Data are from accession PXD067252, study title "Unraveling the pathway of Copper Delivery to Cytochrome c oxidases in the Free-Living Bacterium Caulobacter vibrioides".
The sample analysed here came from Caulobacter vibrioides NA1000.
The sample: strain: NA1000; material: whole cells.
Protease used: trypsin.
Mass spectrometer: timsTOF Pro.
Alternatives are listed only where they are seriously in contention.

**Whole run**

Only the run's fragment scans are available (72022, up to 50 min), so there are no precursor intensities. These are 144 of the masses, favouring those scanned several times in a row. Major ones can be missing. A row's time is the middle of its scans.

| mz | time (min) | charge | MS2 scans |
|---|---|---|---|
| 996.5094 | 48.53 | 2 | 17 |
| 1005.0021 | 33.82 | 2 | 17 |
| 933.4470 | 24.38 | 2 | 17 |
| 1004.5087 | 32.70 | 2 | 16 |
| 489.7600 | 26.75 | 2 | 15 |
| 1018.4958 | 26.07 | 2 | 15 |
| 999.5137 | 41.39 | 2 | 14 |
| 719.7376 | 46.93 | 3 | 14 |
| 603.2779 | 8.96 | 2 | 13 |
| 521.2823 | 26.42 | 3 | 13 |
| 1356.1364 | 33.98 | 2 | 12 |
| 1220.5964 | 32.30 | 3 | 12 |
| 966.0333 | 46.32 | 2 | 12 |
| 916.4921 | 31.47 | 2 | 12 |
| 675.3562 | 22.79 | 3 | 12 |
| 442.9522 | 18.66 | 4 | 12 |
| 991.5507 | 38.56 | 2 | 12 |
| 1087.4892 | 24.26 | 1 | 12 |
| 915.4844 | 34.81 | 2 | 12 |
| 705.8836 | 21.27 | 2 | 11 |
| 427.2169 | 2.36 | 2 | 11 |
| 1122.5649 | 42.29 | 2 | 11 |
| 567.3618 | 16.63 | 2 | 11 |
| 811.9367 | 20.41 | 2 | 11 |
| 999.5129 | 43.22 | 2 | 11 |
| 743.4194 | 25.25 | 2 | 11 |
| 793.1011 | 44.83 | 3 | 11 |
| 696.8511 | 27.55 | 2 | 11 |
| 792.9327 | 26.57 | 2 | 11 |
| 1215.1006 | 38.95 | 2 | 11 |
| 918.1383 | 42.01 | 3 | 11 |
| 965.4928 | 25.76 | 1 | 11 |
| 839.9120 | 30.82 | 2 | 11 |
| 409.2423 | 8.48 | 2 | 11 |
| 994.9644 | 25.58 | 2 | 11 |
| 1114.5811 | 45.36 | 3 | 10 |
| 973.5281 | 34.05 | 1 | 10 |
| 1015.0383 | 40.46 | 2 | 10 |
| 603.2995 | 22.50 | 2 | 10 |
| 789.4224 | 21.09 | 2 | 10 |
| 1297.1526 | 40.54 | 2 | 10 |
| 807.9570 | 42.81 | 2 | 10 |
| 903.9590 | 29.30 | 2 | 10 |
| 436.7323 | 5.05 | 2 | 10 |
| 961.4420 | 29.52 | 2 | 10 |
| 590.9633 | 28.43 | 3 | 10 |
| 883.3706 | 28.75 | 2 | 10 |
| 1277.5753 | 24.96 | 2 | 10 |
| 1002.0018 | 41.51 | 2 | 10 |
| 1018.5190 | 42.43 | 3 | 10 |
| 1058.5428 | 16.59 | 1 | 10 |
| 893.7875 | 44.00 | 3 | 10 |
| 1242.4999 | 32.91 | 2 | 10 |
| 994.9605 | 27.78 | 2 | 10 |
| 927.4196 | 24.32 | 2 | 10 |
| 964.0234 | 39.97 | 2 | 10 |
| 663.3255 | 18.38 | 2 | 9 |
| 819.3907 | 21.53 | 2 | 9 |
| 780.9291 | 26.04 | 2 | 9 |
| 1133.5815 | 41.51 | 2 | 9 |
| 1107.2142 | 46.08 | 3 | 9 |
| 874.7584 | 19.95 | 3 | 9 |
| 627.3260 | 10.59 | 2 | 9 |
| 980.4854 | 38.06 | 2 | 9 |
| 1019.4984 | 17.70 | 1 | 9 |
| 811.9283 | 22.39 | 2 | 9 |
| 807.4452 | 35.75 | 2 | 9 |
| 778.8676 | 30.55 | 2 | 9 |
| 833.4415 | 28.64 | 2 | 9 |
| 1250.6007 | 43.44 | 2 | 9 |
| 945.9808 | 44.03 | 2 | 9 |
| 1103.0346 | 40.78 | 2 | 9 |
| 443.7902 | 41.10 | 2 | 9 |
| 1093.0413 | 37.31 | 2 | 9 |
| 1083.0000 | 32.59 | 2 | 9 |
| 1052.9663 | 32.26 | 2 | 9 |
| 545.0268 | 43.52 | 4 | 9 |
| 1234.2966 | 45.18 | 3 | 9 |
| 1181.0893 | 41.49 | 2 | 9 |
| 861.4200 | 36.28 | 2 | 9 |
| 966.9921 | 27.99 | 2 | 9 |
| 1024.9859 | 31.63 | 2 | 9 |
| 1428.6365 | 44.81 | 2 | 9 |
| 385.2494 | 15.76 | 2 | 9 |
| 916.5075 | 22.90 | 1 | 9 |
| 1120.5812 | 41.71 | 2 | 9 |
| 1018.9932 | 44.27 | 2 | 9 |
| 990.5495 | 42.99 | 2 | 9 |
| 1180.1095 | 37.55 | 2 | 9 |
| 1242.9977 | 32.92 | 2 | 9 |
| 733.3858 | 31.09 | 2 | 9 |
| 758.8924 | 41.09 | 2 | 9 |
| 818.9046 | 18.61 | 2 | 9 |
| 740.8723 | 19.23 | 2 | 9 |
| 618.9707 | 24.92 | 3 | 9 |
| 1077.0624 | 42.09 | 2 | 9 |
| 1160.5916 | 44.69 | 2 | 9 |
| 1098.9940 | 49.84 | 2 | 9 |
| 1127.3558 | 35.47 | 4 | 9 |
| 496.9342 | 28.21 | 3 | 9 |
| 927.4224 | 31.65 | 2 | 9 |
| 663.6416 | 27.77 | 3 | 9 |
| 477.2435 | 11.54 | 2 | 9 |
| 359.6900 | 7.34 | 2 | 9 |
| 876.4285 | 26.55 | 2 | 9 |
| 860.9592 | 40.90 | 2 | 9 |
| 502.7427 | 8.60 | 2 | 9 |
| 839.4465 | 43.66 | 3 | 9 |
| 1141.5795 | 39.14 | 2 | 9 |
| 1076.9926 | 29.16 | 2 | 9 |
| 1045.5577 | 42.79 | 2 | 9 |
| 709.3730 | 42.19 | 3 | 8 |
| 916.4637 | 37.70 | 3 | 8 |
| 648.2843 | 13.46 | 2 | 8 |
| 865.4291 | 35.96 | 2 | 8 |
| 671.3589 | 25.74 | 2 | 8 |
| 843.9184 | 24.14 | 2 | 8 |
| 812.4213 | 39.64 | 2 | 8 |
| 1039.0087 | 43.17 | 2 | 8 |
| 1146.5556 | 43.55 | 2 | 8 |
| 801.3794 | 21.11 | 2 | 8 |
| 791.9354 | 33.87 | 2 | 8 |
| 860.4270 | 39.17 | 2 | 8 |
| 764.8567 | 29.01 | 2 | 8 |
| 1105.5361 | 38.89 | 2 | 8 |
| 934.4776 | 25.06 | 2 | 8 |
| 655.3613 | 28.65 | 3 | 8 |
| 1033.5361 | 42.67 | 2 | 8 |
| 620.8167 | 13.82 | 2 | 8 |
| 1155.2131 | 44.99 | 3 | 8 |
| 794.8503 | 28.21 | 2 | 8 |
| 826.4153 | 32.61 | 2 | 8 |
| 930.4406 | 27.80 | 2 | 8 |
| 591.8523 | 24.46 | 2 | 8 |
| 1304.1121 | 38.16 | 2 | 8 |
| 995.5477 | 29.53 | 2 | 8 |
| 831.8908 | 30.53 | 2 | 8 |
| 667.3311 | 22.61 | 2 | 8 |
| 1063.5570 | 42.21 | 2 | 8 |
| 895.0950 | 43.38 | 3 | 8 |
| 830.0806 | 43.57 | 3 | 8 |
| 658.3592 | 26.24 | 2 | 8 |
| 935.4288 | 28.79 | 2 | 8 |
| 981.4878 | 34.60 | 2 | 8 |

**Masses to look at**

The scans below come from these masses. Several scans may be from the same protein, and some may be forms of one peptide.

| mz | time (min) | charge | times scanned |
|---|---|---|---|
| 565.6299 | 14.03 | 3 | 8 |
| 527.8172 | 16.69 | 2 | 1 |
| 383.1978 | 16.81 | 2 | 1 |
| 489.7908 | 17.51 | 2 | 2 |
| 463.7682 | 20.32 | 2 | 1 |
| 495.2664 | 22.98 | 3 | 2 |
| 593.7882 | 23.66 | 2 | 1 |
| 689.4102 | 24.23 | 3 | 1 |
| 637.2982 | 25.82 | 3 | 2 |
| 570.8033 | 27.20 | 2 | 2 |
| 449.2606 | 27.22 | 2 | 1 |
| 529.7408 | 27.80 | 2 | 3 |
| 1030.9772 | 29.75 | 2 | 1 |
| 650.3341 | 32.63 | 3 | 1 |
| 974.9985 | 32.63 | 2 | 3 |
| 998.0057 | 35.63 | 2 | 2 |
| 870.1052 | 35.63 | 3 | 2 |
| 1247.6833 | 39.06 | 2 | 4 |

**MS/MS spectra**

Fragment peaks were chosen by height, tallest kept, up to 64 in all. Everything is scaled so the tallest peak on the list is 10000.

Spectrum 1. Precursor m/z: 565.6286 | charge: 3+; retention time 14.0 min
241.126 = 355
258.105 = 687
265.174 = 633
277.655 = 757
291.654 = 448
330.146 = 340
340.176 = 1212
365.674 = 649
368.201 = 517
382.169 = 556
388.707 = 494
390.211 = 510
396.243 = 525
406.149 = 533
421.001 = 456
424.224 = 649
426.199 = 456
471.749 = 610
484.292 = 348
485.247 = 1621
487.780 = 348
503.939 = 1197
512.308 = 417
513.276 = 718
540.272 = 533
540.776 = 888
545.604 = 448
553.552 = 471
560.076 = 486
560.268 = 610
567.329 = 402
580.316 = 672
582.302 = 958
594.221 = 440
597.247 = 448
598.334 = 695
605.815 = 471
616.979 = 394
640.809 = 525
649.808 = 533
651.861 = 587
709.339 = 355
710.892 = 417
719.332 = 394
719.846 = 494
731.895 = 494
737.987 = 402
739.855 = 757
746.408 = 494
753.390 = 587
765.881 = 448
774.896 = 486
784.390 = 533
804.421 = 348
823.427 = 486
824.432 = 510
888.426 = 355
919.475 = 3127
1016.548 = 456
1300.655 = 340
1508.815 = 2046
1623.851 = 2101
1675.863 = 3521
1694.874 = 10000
Plausible peptides:
1. ADAARPPPPSHNSHLK 99%
Protein: Stalk-specific protein X (stpX, A0A0H3C927)
Interpreted peaks: 258.105 b3, 291.654 b6++, 340.176 b7++, 368.201 y6++, 388.707 b8++, 471.749 b10-H2O++, 484.292 y4, 485.247 b5, 540.272 b11-H2O++, 580.316 y5-H2O, 582.302 b6, 598.334 y5, 605.815 y11++, 640.809 b13-H2O++, 649.808 b13++, 709.339 b14-H2O++, 746.408 y14-NH3++, 765.881 b15-H2O++, 774.896 b15++, 804.421 y7-H2O, 919.475 y8, 1508.815 y14, 1623.851 y15, 1694.874 parent

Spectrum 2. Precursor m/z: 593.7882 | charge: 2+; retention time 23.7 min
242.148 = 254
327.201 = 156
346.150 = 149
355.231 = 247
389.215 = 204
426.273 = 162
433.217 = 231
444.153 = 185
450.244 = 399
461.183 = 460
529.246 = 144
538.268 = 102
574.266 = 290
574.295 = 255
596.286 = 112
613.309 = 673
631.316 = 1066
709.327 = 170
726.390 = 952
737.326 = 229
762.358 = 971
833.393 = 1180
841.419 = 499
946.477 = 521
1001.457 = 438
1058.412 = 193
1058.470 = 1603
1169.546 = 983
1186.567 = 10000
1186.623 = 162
Plausible peptides:
1. KGC(cam)DLYFQR 99%
Protein: Aminopeptidase N (pepN, P37893)
Interpreted peaks: 346.150 b3, 433.217 y3-NH3, 444.153 b4-NH3, 450.244 y3, 461.183 b4, 574.266 b5, 596.286 y4-NH3, 613.309 y4, 726.390 y5, 737.326 b6, 841.419 y6, 1001.457 y7, 1058.470 y8, 1186.567 parent
Likely co-fragmented peptide: AAVIAMGGQGAGGK, 2+, precursor 594.31. Ions: 242.148 b3, 355.231 b4, 389.215 y5, 426.273 b5, 574.295 y7, 631.316 y8, 762.358 y9, 833.393 y10, 946.477 y11

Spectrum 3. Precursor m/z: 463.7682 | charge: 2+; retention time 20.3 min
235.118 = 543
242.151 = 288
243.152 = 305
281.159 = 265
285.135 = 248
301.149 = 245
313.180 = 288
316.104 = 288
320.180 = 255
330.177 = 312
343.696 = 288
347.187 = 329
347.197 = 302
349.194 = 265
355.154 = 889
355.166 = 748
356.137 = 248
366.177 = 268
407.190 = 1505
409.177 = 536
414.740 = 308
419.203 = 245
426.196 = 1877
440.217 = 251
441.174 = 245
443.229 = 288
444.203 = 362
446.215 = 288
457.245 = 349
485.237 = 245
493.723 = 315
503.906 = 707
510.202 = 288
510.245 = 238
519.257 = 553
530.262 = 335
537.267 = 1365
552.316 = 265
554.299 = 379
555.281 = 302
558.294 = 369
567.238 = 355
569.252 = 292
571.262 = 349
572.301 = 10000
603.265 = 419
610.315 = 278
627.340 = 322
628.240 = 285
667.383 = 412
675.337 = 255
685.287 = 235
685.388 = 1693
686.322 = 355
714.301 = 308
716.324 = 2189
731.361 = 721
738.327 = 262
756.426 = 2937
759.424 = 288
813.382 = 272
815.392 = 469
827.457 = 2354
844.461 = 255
Plausible peptides:
1. VAALPQEAK 99%
Protein: Stalk-specific protein X (stpX, A0A0H3C927)
Interpreted peaks: 242.151 b3, 347.197 y3, 426.196 internal PQEA, 457.245 y4-H2O, 554.299 y5-H2O, 555.281 y5-NH3, 572.301 y5, 667.383 y6-H2O, 685.388 y6, 756.426 y7, 827.457 y8

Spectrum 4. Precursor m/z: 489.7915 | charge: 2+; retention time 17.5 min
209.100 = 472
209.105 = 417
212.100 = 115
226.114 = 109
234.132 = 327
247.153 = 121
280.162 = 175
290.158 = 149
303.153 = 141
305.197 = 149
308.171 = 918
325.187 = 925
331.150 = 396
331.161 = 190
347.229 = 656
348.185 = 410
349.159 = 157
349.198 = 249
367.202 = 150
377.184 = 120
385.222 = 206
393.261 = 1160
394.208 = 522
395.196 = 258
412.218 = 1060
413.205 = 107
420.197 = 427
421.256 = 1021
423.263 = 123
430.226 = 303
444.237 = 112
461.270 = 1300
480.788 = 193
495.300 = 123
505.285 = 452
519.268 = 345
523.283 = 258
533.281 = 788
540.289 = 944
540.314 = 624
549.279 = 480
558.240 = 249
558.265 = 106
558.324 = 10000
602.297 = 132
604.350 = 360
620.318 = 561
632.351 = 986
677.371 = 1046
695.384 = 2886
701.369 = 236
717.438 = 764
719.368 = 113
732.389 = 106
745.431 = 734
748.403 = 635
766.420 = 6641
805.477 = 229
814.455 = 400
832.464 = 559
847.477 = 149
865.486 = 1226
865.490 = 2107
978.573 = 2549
Plausible peptides:
1. IVAHPNLSK 99%
Protein: Aminopeptidase N (pepN, P37893)
Interpreted peaks: 209.105 internal AH, 308.171 internal VAH, 325.187 internal PNL, 347.229 y3, 349.159 internal HPN, 393.261 a4, 412.218 internal PNLS, 420.197 internal AHPN, 421.256 b4, 461.270 y4, 480.788 parent-H2O++, 540.314 y5-H2O, 558.324 y5, 632.351 b6, 677.371 y6-H2O, 695.384 y6, 717.438 a7, 745.431 b7, 748.403 y7-H2O, 766.420 y7, 814.455 b8-H2O, 832.464 b8, 847.477 y8-H2O, 865.490 y8, 978.573 parent

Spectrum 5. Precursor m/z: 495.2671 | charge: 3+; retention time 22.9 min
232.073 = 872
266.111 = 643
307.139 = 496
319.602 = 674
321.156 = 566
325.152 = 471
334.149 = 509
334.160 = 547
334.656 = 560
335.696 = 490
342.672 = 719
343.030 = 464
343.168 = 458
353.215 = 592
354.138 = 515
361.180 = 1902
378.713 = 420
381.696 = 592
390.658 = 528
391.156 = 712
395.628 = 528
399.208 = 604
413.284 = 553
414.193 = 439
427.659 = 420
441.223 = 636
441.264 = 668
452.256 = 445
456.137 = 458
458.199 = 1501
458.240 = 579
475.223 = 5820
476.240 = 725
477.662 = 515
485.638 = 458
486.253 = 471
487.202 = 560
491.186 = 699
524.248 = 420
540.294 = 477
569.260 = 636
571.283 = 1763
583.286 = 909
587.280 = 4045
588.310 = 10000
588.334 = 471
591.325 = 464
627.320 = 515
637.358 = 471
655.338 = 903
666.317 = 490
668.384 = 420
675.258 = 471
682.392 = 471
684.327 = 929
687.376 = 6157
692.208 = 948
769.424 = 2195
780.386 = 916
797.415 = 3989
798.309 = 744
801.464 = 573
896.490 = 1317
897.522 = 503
Plausible peptides:
1. TGGKNEPLVLNGER 99%
Protein: Aminopeptidase N (pepN, P37893)
Interpreted peaks: 334.160 b7-NH3++, 342.672 b7++, 343.168 y3-H2O, 361.180 y3, 399.208 b8++, 458.199 y4-NH3, 458.240 b5, 475.223 y4, 569.260 b6-H2O, 571.283 y5-NH3, 587.280 b6, 588.310 y5, 655.338 b13++, 666.317 b7-H2O, 684.327 b7, 687.376 y6, 769.424 a8, 780.386 b8-NH3, 797.415 b8, 896.490 b9, 897.522 y8

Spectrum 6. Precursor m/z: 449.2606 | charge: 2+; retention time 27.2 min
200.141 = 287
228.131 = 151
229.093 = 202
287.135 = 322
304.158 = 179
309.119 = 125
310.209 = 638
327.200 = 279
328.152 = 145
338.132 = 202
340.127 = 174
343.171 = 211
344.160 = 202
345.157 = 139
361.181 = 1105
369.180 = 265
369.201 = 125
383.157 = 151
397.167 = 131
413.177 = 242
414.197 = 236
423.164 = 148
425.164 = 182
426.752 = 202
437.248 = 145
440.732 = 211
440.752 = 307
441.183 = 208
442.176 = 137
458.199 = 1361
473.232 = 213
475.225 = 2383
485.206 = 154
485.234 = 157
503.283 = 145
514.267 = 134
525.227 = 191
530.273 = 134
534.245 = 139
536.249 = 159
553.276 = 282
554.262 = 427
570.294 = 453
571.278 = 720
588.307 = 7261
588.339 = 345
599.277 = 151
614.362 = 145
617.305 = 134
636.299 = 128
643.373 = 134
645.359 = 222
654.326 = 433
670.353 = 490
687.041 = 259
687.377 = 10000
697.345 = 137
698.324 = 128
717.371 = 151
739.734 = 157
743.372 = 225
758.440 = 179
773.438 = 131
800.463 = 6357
Compared with scan 5, the neutral mass is about 586.27 Da lighter. The peaks in common include scan 5's y3, y4, y5 and y6. Shifted by that mass: scan 5's b9 to 310.209 (b3 here).
Plausible peptides:
1. PLVLNGER 99%
Protein: Aminopeptidase N (pepN, P37893)
Interpreted peaks: 287.135 y2-NH3, 304.158 y2, 310.209 b3, 327.200 internal VLN, 343.171 y3-H2O, 344.160 y3-NH3, 361.181 y3, 414.197 internal LNGE, 440.752 parent-NH3++, 458.199 y4-NH3, 475.225 y4, 570.294 y5-H2O, 571.278 y5-NH3, 588.307 y5, 670.353 y6-NH3, 687.377 y6, 800.463 y7

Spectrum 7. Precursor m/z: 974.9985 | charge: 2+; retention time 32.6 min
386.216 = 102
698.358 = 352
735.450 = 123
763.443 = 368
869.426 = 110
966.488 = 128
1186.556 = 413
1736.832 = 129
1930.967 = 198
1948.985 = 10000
Plausible peptides:
1. VIALTQHPDFEPTNPNR 90%
Protein: Aminopeptidase N (pepN, P37893)
Interpreted peaks: 386.216 y3, 698.358 y6, 735.450 a7, 763.443 b7, 966.488 parent-NH3++, 1186.556 y10, 1736.832 y15, 1948.985 parent

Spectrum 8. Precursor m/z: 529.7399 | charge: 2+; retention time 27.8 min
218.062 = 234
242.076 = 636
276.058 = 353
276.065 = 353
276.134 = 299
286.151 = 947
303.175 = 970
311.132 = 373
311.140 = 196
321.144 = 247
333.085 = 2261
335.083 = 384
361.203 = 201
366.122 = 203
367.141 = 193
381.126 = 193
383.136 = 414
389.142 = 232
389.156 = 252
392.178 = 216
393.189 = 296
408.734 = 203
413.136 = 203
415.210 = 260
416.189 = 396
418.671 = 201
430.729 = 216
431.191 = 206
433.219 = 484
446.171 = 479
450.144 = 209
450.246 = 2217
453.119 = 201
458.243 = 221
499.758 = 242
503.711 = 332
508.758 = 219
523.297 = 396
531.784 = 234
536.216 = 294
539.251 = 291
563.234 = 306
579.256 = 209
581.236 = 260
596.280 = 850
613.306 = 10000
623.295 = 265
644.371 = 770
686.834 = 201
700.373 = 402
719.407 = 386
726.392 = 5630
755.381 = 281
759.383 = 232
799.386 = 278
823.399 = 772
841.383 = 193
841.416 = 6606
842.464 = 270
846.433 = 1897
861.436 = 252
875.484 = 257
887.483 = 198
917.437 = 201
Relative to scan 2, this peptide measures about 128.10 Da lighter. The peaks in common include scan 2's y3, y4, y5 and y6. Moved by the same mass: that scan's b4 to 333.085 (b3 here), b5 to 446.171 (b4 here).
Plausible peptides:
1. GC(cam)DLYFQR 99%
Protein: Aminopeptidase N (pepN, P37893)
Interpreted peaks: 218.062 b2, 276.065 internal C(cam)D, 276.134 internal FQ, 286.151 y2-NH3, 303.175 y2, 311.140 internal YF, 333.085 b3, 392.178 internal DLY, 433.219 y3-NH3, 446.171 b4, 450.246 y3, 539.251 internal DLYF, 596.280 y4-NH3, 613.306 y4, 726.392 y5, 823.399 y6-H2O, 841.416 y6

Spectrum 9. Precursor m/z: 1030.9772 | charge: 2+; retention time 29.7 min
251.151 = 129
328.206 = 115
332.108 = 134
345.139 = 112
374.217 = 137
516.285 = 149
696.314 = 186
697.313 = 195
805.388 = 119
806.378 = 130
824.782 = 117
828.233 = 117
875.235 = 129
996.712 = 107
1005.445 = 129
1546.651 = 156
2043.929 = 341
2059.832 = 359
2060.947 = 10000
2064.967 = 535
Plausible peptides:
1. LHGEMQINGEFSSDAAAAGR 90%
Protein: Aminopeptidase N (pepN, P37893)
Interpreted peaks: 251.151 b2, 374.217 y4, 516.285 y6, 696.314 b6, 805.388 y9, 2060.947 parent

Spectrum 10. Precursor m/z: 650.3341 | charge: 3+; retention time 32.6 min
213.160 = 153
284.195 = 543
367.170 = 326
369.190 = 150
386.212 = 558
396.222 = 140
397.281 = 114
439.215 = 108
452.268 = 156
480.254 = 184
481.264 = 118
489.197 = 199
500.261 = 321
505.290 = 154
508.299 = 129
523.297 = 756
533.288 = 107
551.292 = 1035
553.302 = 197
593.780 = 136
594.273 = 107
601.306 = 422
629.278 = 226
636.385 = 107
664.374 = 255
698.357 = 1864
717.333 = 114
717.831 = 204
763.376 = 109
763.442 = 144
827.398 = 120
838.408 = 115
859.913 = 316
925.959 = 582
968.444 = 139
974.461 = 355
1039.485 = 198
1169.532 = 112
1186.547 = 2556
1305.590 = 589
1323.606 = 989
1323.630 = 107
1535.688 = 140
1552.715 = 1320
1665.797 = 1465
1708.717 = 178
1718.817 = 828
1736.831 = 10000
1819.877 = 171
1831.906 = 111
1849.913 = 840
The same neutral mass as scan 7, in a different charge state and at about the same time. Shared peaks include scan 7's b7, y3, y6, y10 and y15.
Plausible peptides:
1. VIALTQHPDFEPTNPNR 99%
Protein: Aminopeptidase N (pepN, P37893)
Interpreted peaks: 213.160 b2, 284.195 b3, 367.170 internal TQH, 369.190 y3-NH3, 386.212 y3, 397.281 b4, 480.254 internal LTQH, 489.197 internal PDFE, 500.261 y4, 593.780 y10++, 601.306 y5, 698.357 y6, 717.333 y12-H2O++, 717.831 y12-NH3++, 763.442 b7, 827.398 y7, 859.913 y15-H2O++, 974.461 y8, 1169.532 y10-NH3, 1186.547 y10, 1305.590 y11-H2O, 1323.606 y11, 1535.688 y13-NH3, 1552.715 y13, 1665.797 y14, 1718.817 y15-H2O, 1736.831 y15, 1831.906 y16-H2O, 1849.913 y16

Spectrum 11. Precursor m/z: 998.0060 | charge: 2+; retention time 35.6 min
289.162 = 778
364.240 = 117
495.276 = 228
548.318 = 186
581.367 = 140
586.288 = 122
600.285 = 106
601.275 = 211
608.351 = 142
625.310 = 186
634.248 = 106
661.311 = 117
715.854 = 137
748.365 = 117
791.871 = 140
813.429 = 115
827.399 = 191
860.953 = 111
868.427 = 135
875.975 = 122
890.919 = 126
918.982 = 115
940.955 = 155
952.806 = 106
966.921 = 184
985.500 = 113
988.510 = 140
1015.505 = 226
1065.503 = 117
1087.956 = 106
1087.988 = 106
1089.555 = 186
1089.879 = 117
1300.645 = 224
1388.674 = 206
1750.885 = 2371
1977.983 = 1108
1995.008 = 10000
Plausible peptides:
1. FPHLLSNGNPVASGSLDGGR 90%
Protein: Aminopeptidase N (pepN, P37893)
Interpreted peaks: 289.162 y3, 495.276 b4, 548.318 internal PHLLS, 586.288 y6-H2O, 608.351 b5, 748.365 y8, 1015.505 y11, 1300.645 y14, 1750.885 y18, 1995.008 parent

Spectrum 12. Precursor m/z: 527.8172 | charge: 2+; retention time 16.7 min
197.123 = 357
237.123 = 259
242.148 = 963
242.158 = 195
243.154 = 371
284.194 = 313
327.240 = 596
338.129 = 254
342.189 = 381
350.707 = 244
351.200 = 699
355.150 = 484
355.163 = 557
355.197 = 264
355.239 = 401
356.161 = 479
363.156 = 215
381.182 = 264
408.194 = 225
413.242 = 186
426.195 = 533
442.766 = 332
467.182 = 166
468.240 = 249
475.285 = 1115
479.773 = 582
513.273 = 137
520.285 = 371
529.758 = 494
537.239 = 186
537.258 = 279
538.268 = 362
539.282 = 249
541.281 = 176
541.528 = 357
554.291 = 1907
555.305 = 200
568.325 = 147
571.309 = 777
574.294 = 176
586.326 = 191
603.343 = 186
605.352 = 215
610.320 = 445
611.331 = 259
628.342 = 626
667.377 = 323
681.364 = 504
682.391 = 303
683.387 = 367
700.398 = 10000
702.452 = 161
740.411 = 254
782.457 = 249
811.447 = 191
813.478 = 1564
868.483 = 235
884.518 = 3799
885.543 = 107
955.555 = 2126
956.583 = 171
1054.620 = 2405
Against scan 3, this peptide measures about 128.10 Da heavier. The peaks in common include that scan's b3. Shifted by that mass: scan 3's y3 to 475.285 (y4 here), y5 to 700.398 (y6 here), y6 to 813.478 (y7 here), y7 to 884.518 (y8 here), y8 to 955.555 (y9 here).
Plausible peptides:
1. VAALPQEAKK 99%
Protein: Stalk-specific protein X (stpX, A0A0H3C927)
Interpreted peaks: 242.148 b3, 327.240 a4, 342.189 y6-NH3++, 350.707 y6++, 355.163 internal PQE, 355.239 b4, 426.195 internal PQEA, 442.766 y8++, 475.285 y4, 554.291 internal PQEAK, 586.326 y5-NH3, 603.343 y5, 682.391 y6-H2O, 700.398 y6, 813.478 y7, 884.518 y8, 955.555 y9, 1054.620 parent

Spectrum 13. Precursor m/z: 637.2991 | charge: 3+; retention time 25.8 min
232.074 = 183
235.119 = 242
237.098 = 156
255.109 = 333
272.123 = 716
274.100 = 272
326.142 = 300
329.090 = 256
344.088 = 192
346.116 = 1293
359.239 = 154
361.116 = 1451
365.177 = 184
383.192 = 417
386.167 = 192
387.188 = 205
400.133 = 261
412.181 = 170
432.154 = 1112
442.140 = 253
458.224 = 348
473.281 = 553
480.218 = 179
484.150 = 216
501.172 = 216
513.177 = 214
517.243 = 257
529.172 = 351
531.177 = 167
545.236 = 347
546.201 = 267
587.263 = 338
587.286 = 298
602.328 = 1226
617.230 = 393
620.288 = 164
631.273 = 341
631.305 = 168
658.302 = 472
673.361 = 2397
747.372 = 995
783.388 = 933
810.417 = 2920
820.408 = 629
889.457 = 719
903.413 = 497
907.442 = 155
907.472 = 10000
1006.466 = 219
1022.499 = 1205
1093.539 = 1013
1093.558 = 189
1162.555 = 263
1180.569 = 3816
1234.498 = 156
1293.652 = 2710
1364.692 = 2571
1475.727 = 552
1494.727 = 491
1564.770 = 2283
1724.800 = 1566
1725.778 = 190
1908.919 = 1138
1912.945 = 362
Plausible peptides:
1. NAC(cam)AEALSADPHAENLAR 99%
Protein: Aminopeptidase N (pepN, P37893)
Interpreted peaks: 232.074 internal AC(cam), 235.119 internal PH, 272.123 internal AEA, 274.100 internal SAD, 329.090 b3-NH3, 346.116 b3, 359.239 y3, 361.116 internal C(cam)AE, 387.188 internal LSAD, 400.133 b4-NH3, 432.154 internal AC(cam)AE, 473.281 y4, 529.172 b5-NH3, 546.201 b5, 602.328 y5, 617.230 b6, 673.361 y6, 747.372 y14++, 810.417 y7, 889.457 y8-H2O, 907.472 y8, 1022.499 y9, 1093.539 y10, 1162.555 y11-H2O, 1180.569 y11, 1293.652 y12, 1364.692 y13, 1475.727 y14-H2O, 1564.770 y15, 1724.800 y16

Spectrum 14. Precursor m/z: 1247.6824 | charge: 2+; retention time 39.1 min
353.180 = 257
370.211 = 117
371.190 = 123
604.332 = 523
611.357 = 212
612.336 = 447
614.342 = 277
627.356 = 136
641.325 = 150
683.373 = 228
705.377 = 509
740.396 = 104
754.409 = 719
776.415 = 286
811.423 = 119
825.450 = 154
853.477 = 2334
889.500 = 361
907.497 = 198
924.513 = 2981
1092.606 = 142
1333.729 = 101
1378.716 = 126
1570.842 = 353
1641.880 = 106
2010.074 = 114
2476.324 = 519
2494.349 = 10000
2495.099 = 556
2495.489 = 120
Plausible peptides:
1. LEQLQAAVAPAATNGAVLATGETLGK 90%
Protein: Stalk-specific protein X (stpX, A0A0H3C927)
Interpreted peaks: 353.180 b3-H2O, 370.211 internal QLQ, 371.190 b3, 604.332 y6, 612.336 b5, 683.373 b6, 705.377 y7, 754.409 b7, 776.415 y8, 853.477 b8, 889.500 y9, 924.513 b9, 1092.606 b11, 1570.842 y17, 1641.880 y18, 2494.349 parent

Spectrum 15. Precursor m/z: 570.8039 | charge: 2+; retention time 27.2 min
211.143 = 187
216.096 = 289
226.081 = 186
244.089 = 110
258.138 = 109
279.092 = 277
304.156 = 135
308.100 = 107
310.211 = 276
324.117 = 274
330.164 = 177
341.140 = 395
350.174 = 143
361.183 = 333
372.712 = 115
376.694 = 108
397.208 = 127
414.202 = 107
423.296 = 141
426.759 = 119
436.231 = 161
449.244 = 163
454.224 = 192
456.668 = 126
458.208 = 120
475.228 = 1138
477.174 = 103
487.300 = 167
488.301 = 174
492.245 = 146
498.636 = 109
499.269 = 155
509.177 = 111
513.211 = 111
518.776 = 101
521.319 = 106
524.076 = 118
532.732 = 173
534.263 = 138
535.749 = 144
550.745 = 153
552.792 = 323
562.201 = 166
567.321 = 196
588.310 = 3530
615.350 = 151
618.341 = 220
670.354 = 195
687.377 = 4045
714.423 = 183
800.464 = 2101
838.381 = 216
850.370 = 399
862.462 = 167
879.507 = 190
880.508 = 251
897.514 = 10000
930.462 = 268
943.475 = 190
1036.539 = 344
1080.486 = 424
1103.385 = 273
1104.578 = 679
Against scan 6, this peptide measures about 243.09 Da heavier. The peaks in common include scan 6's y2, y3, y4, y5, y6 and y7.
Plausible peptides:
1. NEPLVLNGER 99%
Protein: Aminopeptidase N (pepN, P37893)
Interpreted peaks: 211.143 internal PL, 216.096 a2, 226.081 b2-H2O, 244.089 b2, 304.156 y2, 310.211 internal PLV, 324.117 b3-NH3, 341.140 b3, 361.183 y3, 423.296 internal PLVL, 454.224 b4, 458.208 y4-NH3, 475.228 y4, 588.310 y5, 670.354 y6-NH3, 687.377 y6, 800.464 y7, 879.507 y8-H2O, 897.514 y8

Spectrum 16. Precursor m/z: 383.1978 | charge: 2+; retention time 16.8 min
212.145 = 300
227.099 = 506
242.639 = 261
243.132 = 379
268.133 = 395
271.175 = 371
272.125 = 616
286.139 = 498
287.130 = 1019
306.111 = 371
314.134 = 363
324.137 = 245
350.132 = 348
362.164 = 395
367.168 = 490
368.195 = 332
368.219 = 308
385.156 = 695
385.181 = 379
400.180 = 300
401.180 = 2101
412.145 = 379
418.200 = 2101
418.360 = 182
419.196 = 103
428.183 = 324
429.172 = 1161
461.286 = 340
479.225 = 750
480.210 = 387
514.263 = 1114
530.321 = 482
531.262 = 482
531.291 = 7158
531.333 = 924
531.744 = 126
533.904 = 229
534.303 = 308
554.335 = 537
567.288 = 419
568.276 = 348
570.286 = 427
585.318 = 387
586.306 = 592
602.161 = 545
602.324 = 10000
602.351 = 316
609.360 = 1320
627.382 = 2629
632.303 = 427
Plausible peptides: unassigned

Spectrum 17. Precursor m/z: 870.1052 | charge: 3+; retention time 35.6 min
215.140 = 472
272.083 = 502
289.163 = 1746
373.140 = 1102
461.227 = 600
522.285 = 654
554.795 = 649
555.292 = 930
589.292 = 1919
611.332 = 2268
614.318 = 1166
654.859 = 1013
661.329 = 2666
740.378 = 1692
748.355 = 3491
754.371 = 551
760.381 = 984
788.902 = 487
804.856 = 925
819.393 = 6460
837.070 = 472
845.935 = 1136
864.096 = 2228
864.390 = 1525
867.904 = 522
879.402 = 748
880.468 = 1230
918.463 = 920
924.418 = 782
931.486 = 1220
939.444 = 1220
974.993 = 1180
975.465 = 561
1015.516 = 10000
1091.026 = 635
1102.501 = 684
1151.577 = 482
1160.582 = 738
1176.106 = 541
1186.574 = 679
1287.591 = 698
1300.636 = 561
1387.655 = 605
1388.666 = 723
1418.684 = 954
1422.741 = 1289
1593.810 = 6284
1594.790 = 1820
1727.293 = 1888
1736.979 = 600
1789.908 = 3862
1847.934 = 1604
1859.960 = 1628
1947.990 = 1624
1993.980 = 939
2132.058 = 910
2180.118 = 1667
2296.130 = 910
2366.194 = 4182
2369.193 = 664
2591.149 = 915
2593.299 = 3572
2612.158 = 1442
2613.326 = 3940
Relative to scan 11, this peptide measures about 613.30 Da heavier. The peaks in common include scan 11's y3, y8, y11 and y14.
Plausible peptides:
1. IEADGKFPHLLSNGNPVASGSLDGGR 99%
Protein: Aminopeptidase N (pepN, P37893)
Interpreted peaks: 215.140 a2, 289.163 y3, 554.795 b10++, 611.332 b11++, 614.318 b6, 654.859 b12++, 661.329 y7, 740.378 b14++, 748.355 y8, 788.902 b15-NH3++, 819.393 y9, 845.935 b16++, 864.096 parent-H2O+++, 918.463 y10, 1015.516 y11, 1151.577 b23-H2O++, 1160.582 b23++, 1186.574 y13, 1300.636 y14, 1387.655 y15, 1388.666 y15 M+1, 1422.741 b13, 1593.810 b15, 1789.908 b17, 1847.934 y19, 1947.990 b19, 2180.118 y22, 2366.194 y24

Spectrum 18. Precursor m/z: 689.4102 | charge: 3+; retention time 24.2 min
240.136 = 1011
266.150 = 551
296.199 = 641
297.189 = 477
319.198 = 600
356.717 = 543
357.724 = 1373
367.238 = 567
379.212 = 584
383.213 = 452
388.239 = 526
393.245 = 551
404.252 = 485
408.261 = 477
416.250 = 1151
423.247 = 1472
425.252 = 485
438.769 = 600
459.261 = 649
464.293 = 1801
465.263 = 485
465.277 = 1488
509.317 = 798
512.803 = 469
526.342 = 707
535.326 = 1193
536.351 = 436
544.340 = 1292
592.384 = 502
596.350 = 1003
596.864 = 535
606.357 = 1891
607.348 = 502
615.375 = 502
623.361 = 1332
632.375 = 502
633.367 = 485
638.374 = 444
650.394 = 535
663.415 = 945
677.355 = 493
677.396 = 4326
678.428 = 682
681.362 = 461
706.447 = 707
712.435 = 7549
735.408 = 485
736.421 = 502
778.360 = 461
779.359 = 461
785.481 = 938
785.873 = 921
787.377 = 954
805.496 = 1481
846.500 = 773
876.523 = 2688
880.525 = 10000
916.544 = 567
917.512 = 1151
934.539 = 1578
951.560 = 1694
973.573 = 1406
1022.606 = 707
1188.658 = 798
Plausible peptides:
1. AKPPVVAAAAPAAAPAPAKPATK 99%
Protein: Stalk-specific protein X (stpX, A0A0H3C927)
Interpreted peaks: 240.136 internal AAP, 266.150 internal PAP, 297.189 b3, 319.198 y3, 356.717 y7++, 416.250 y4, 438.769 b10++, 465.277 internal PAPAK, 526.342 y5-H2O, 535.326 internal PPVVAA, 544.340 y5, 592.384 b6, 615.375 y6, 633.367 b15-H2O++, 663.415 b7, 712.435 y7, 805.496 b9, 876.523 b10, 880.525 y9, 934.539 y10-NH3, 951.560 y10, 973.573 b11, 1022.606 y11

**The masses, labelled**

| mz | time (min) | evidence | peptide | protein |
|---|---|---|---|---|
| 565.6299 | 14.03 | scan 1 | ADAARPPPPSHNSHLK | stpX |
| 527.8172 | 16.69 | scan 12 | VAALPQEAKK | stpX |
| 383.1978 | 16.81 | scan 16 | unassigned | - |
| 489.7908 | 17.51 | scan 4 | IVAHPNLSK | pepN |
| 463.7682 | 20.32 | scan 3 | VAALPQEAK | stpX |
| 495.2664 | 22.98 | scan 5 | TGGKNEPLVLNGER | pepN |
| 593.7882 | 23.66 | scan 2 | KGC(cam)DLYFQR | pepN |
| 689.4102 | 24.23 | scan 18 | AKPPVVAAAAPAAAPAPAKPATK | stpX |
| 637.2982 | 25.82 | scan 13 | NAC(cam)AEALSADPHAENLAR | pepN |
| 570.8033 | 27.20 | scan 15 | NEPLVLNGER | pepN |
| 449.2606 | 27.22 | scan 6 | PLVLNGER | pepN |
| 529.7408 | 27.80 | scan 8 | GC(cam)DLYFQR | pepN |
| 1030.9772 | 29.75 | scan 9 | LHGEMQINGEFSSDAAAAGR | pepN |
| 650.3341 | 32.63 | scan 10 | VIALTQHPDFEPTNPNR | pepN |
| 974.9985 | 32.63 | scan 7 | VIALTQHPDFEPTNPNR | pepN |
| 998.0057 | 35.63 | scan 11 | FPHLLSNGNPVASGSLDGGR | pepN |
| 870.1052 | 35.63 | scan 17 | IEADGKFPHLLSNGNPVASGSLDGGR | pepN |
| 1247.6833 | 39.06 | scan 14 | LEQLQAAVAPAATNGAVLATGETLGK | stpX |

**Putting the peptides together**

- Scans 1, 3, 12, 14 and 18: 5 peptides of Stalk-specific protein X (stpX, A0A0H3C927). These scans cover residues 81-96, 178-226 and 331-340 of its 642 residues.
- Scans 2, 4, 5, 6, 7, 8, 9, 10, 11, 13, 15 and 17: 11 peptides of Aminopeptidase N (pepN, P37893). These scans cover residues 46-59, 148-173, 404-412, 651-670, 675-692, 758-774 and 844-852 of its 863 residues.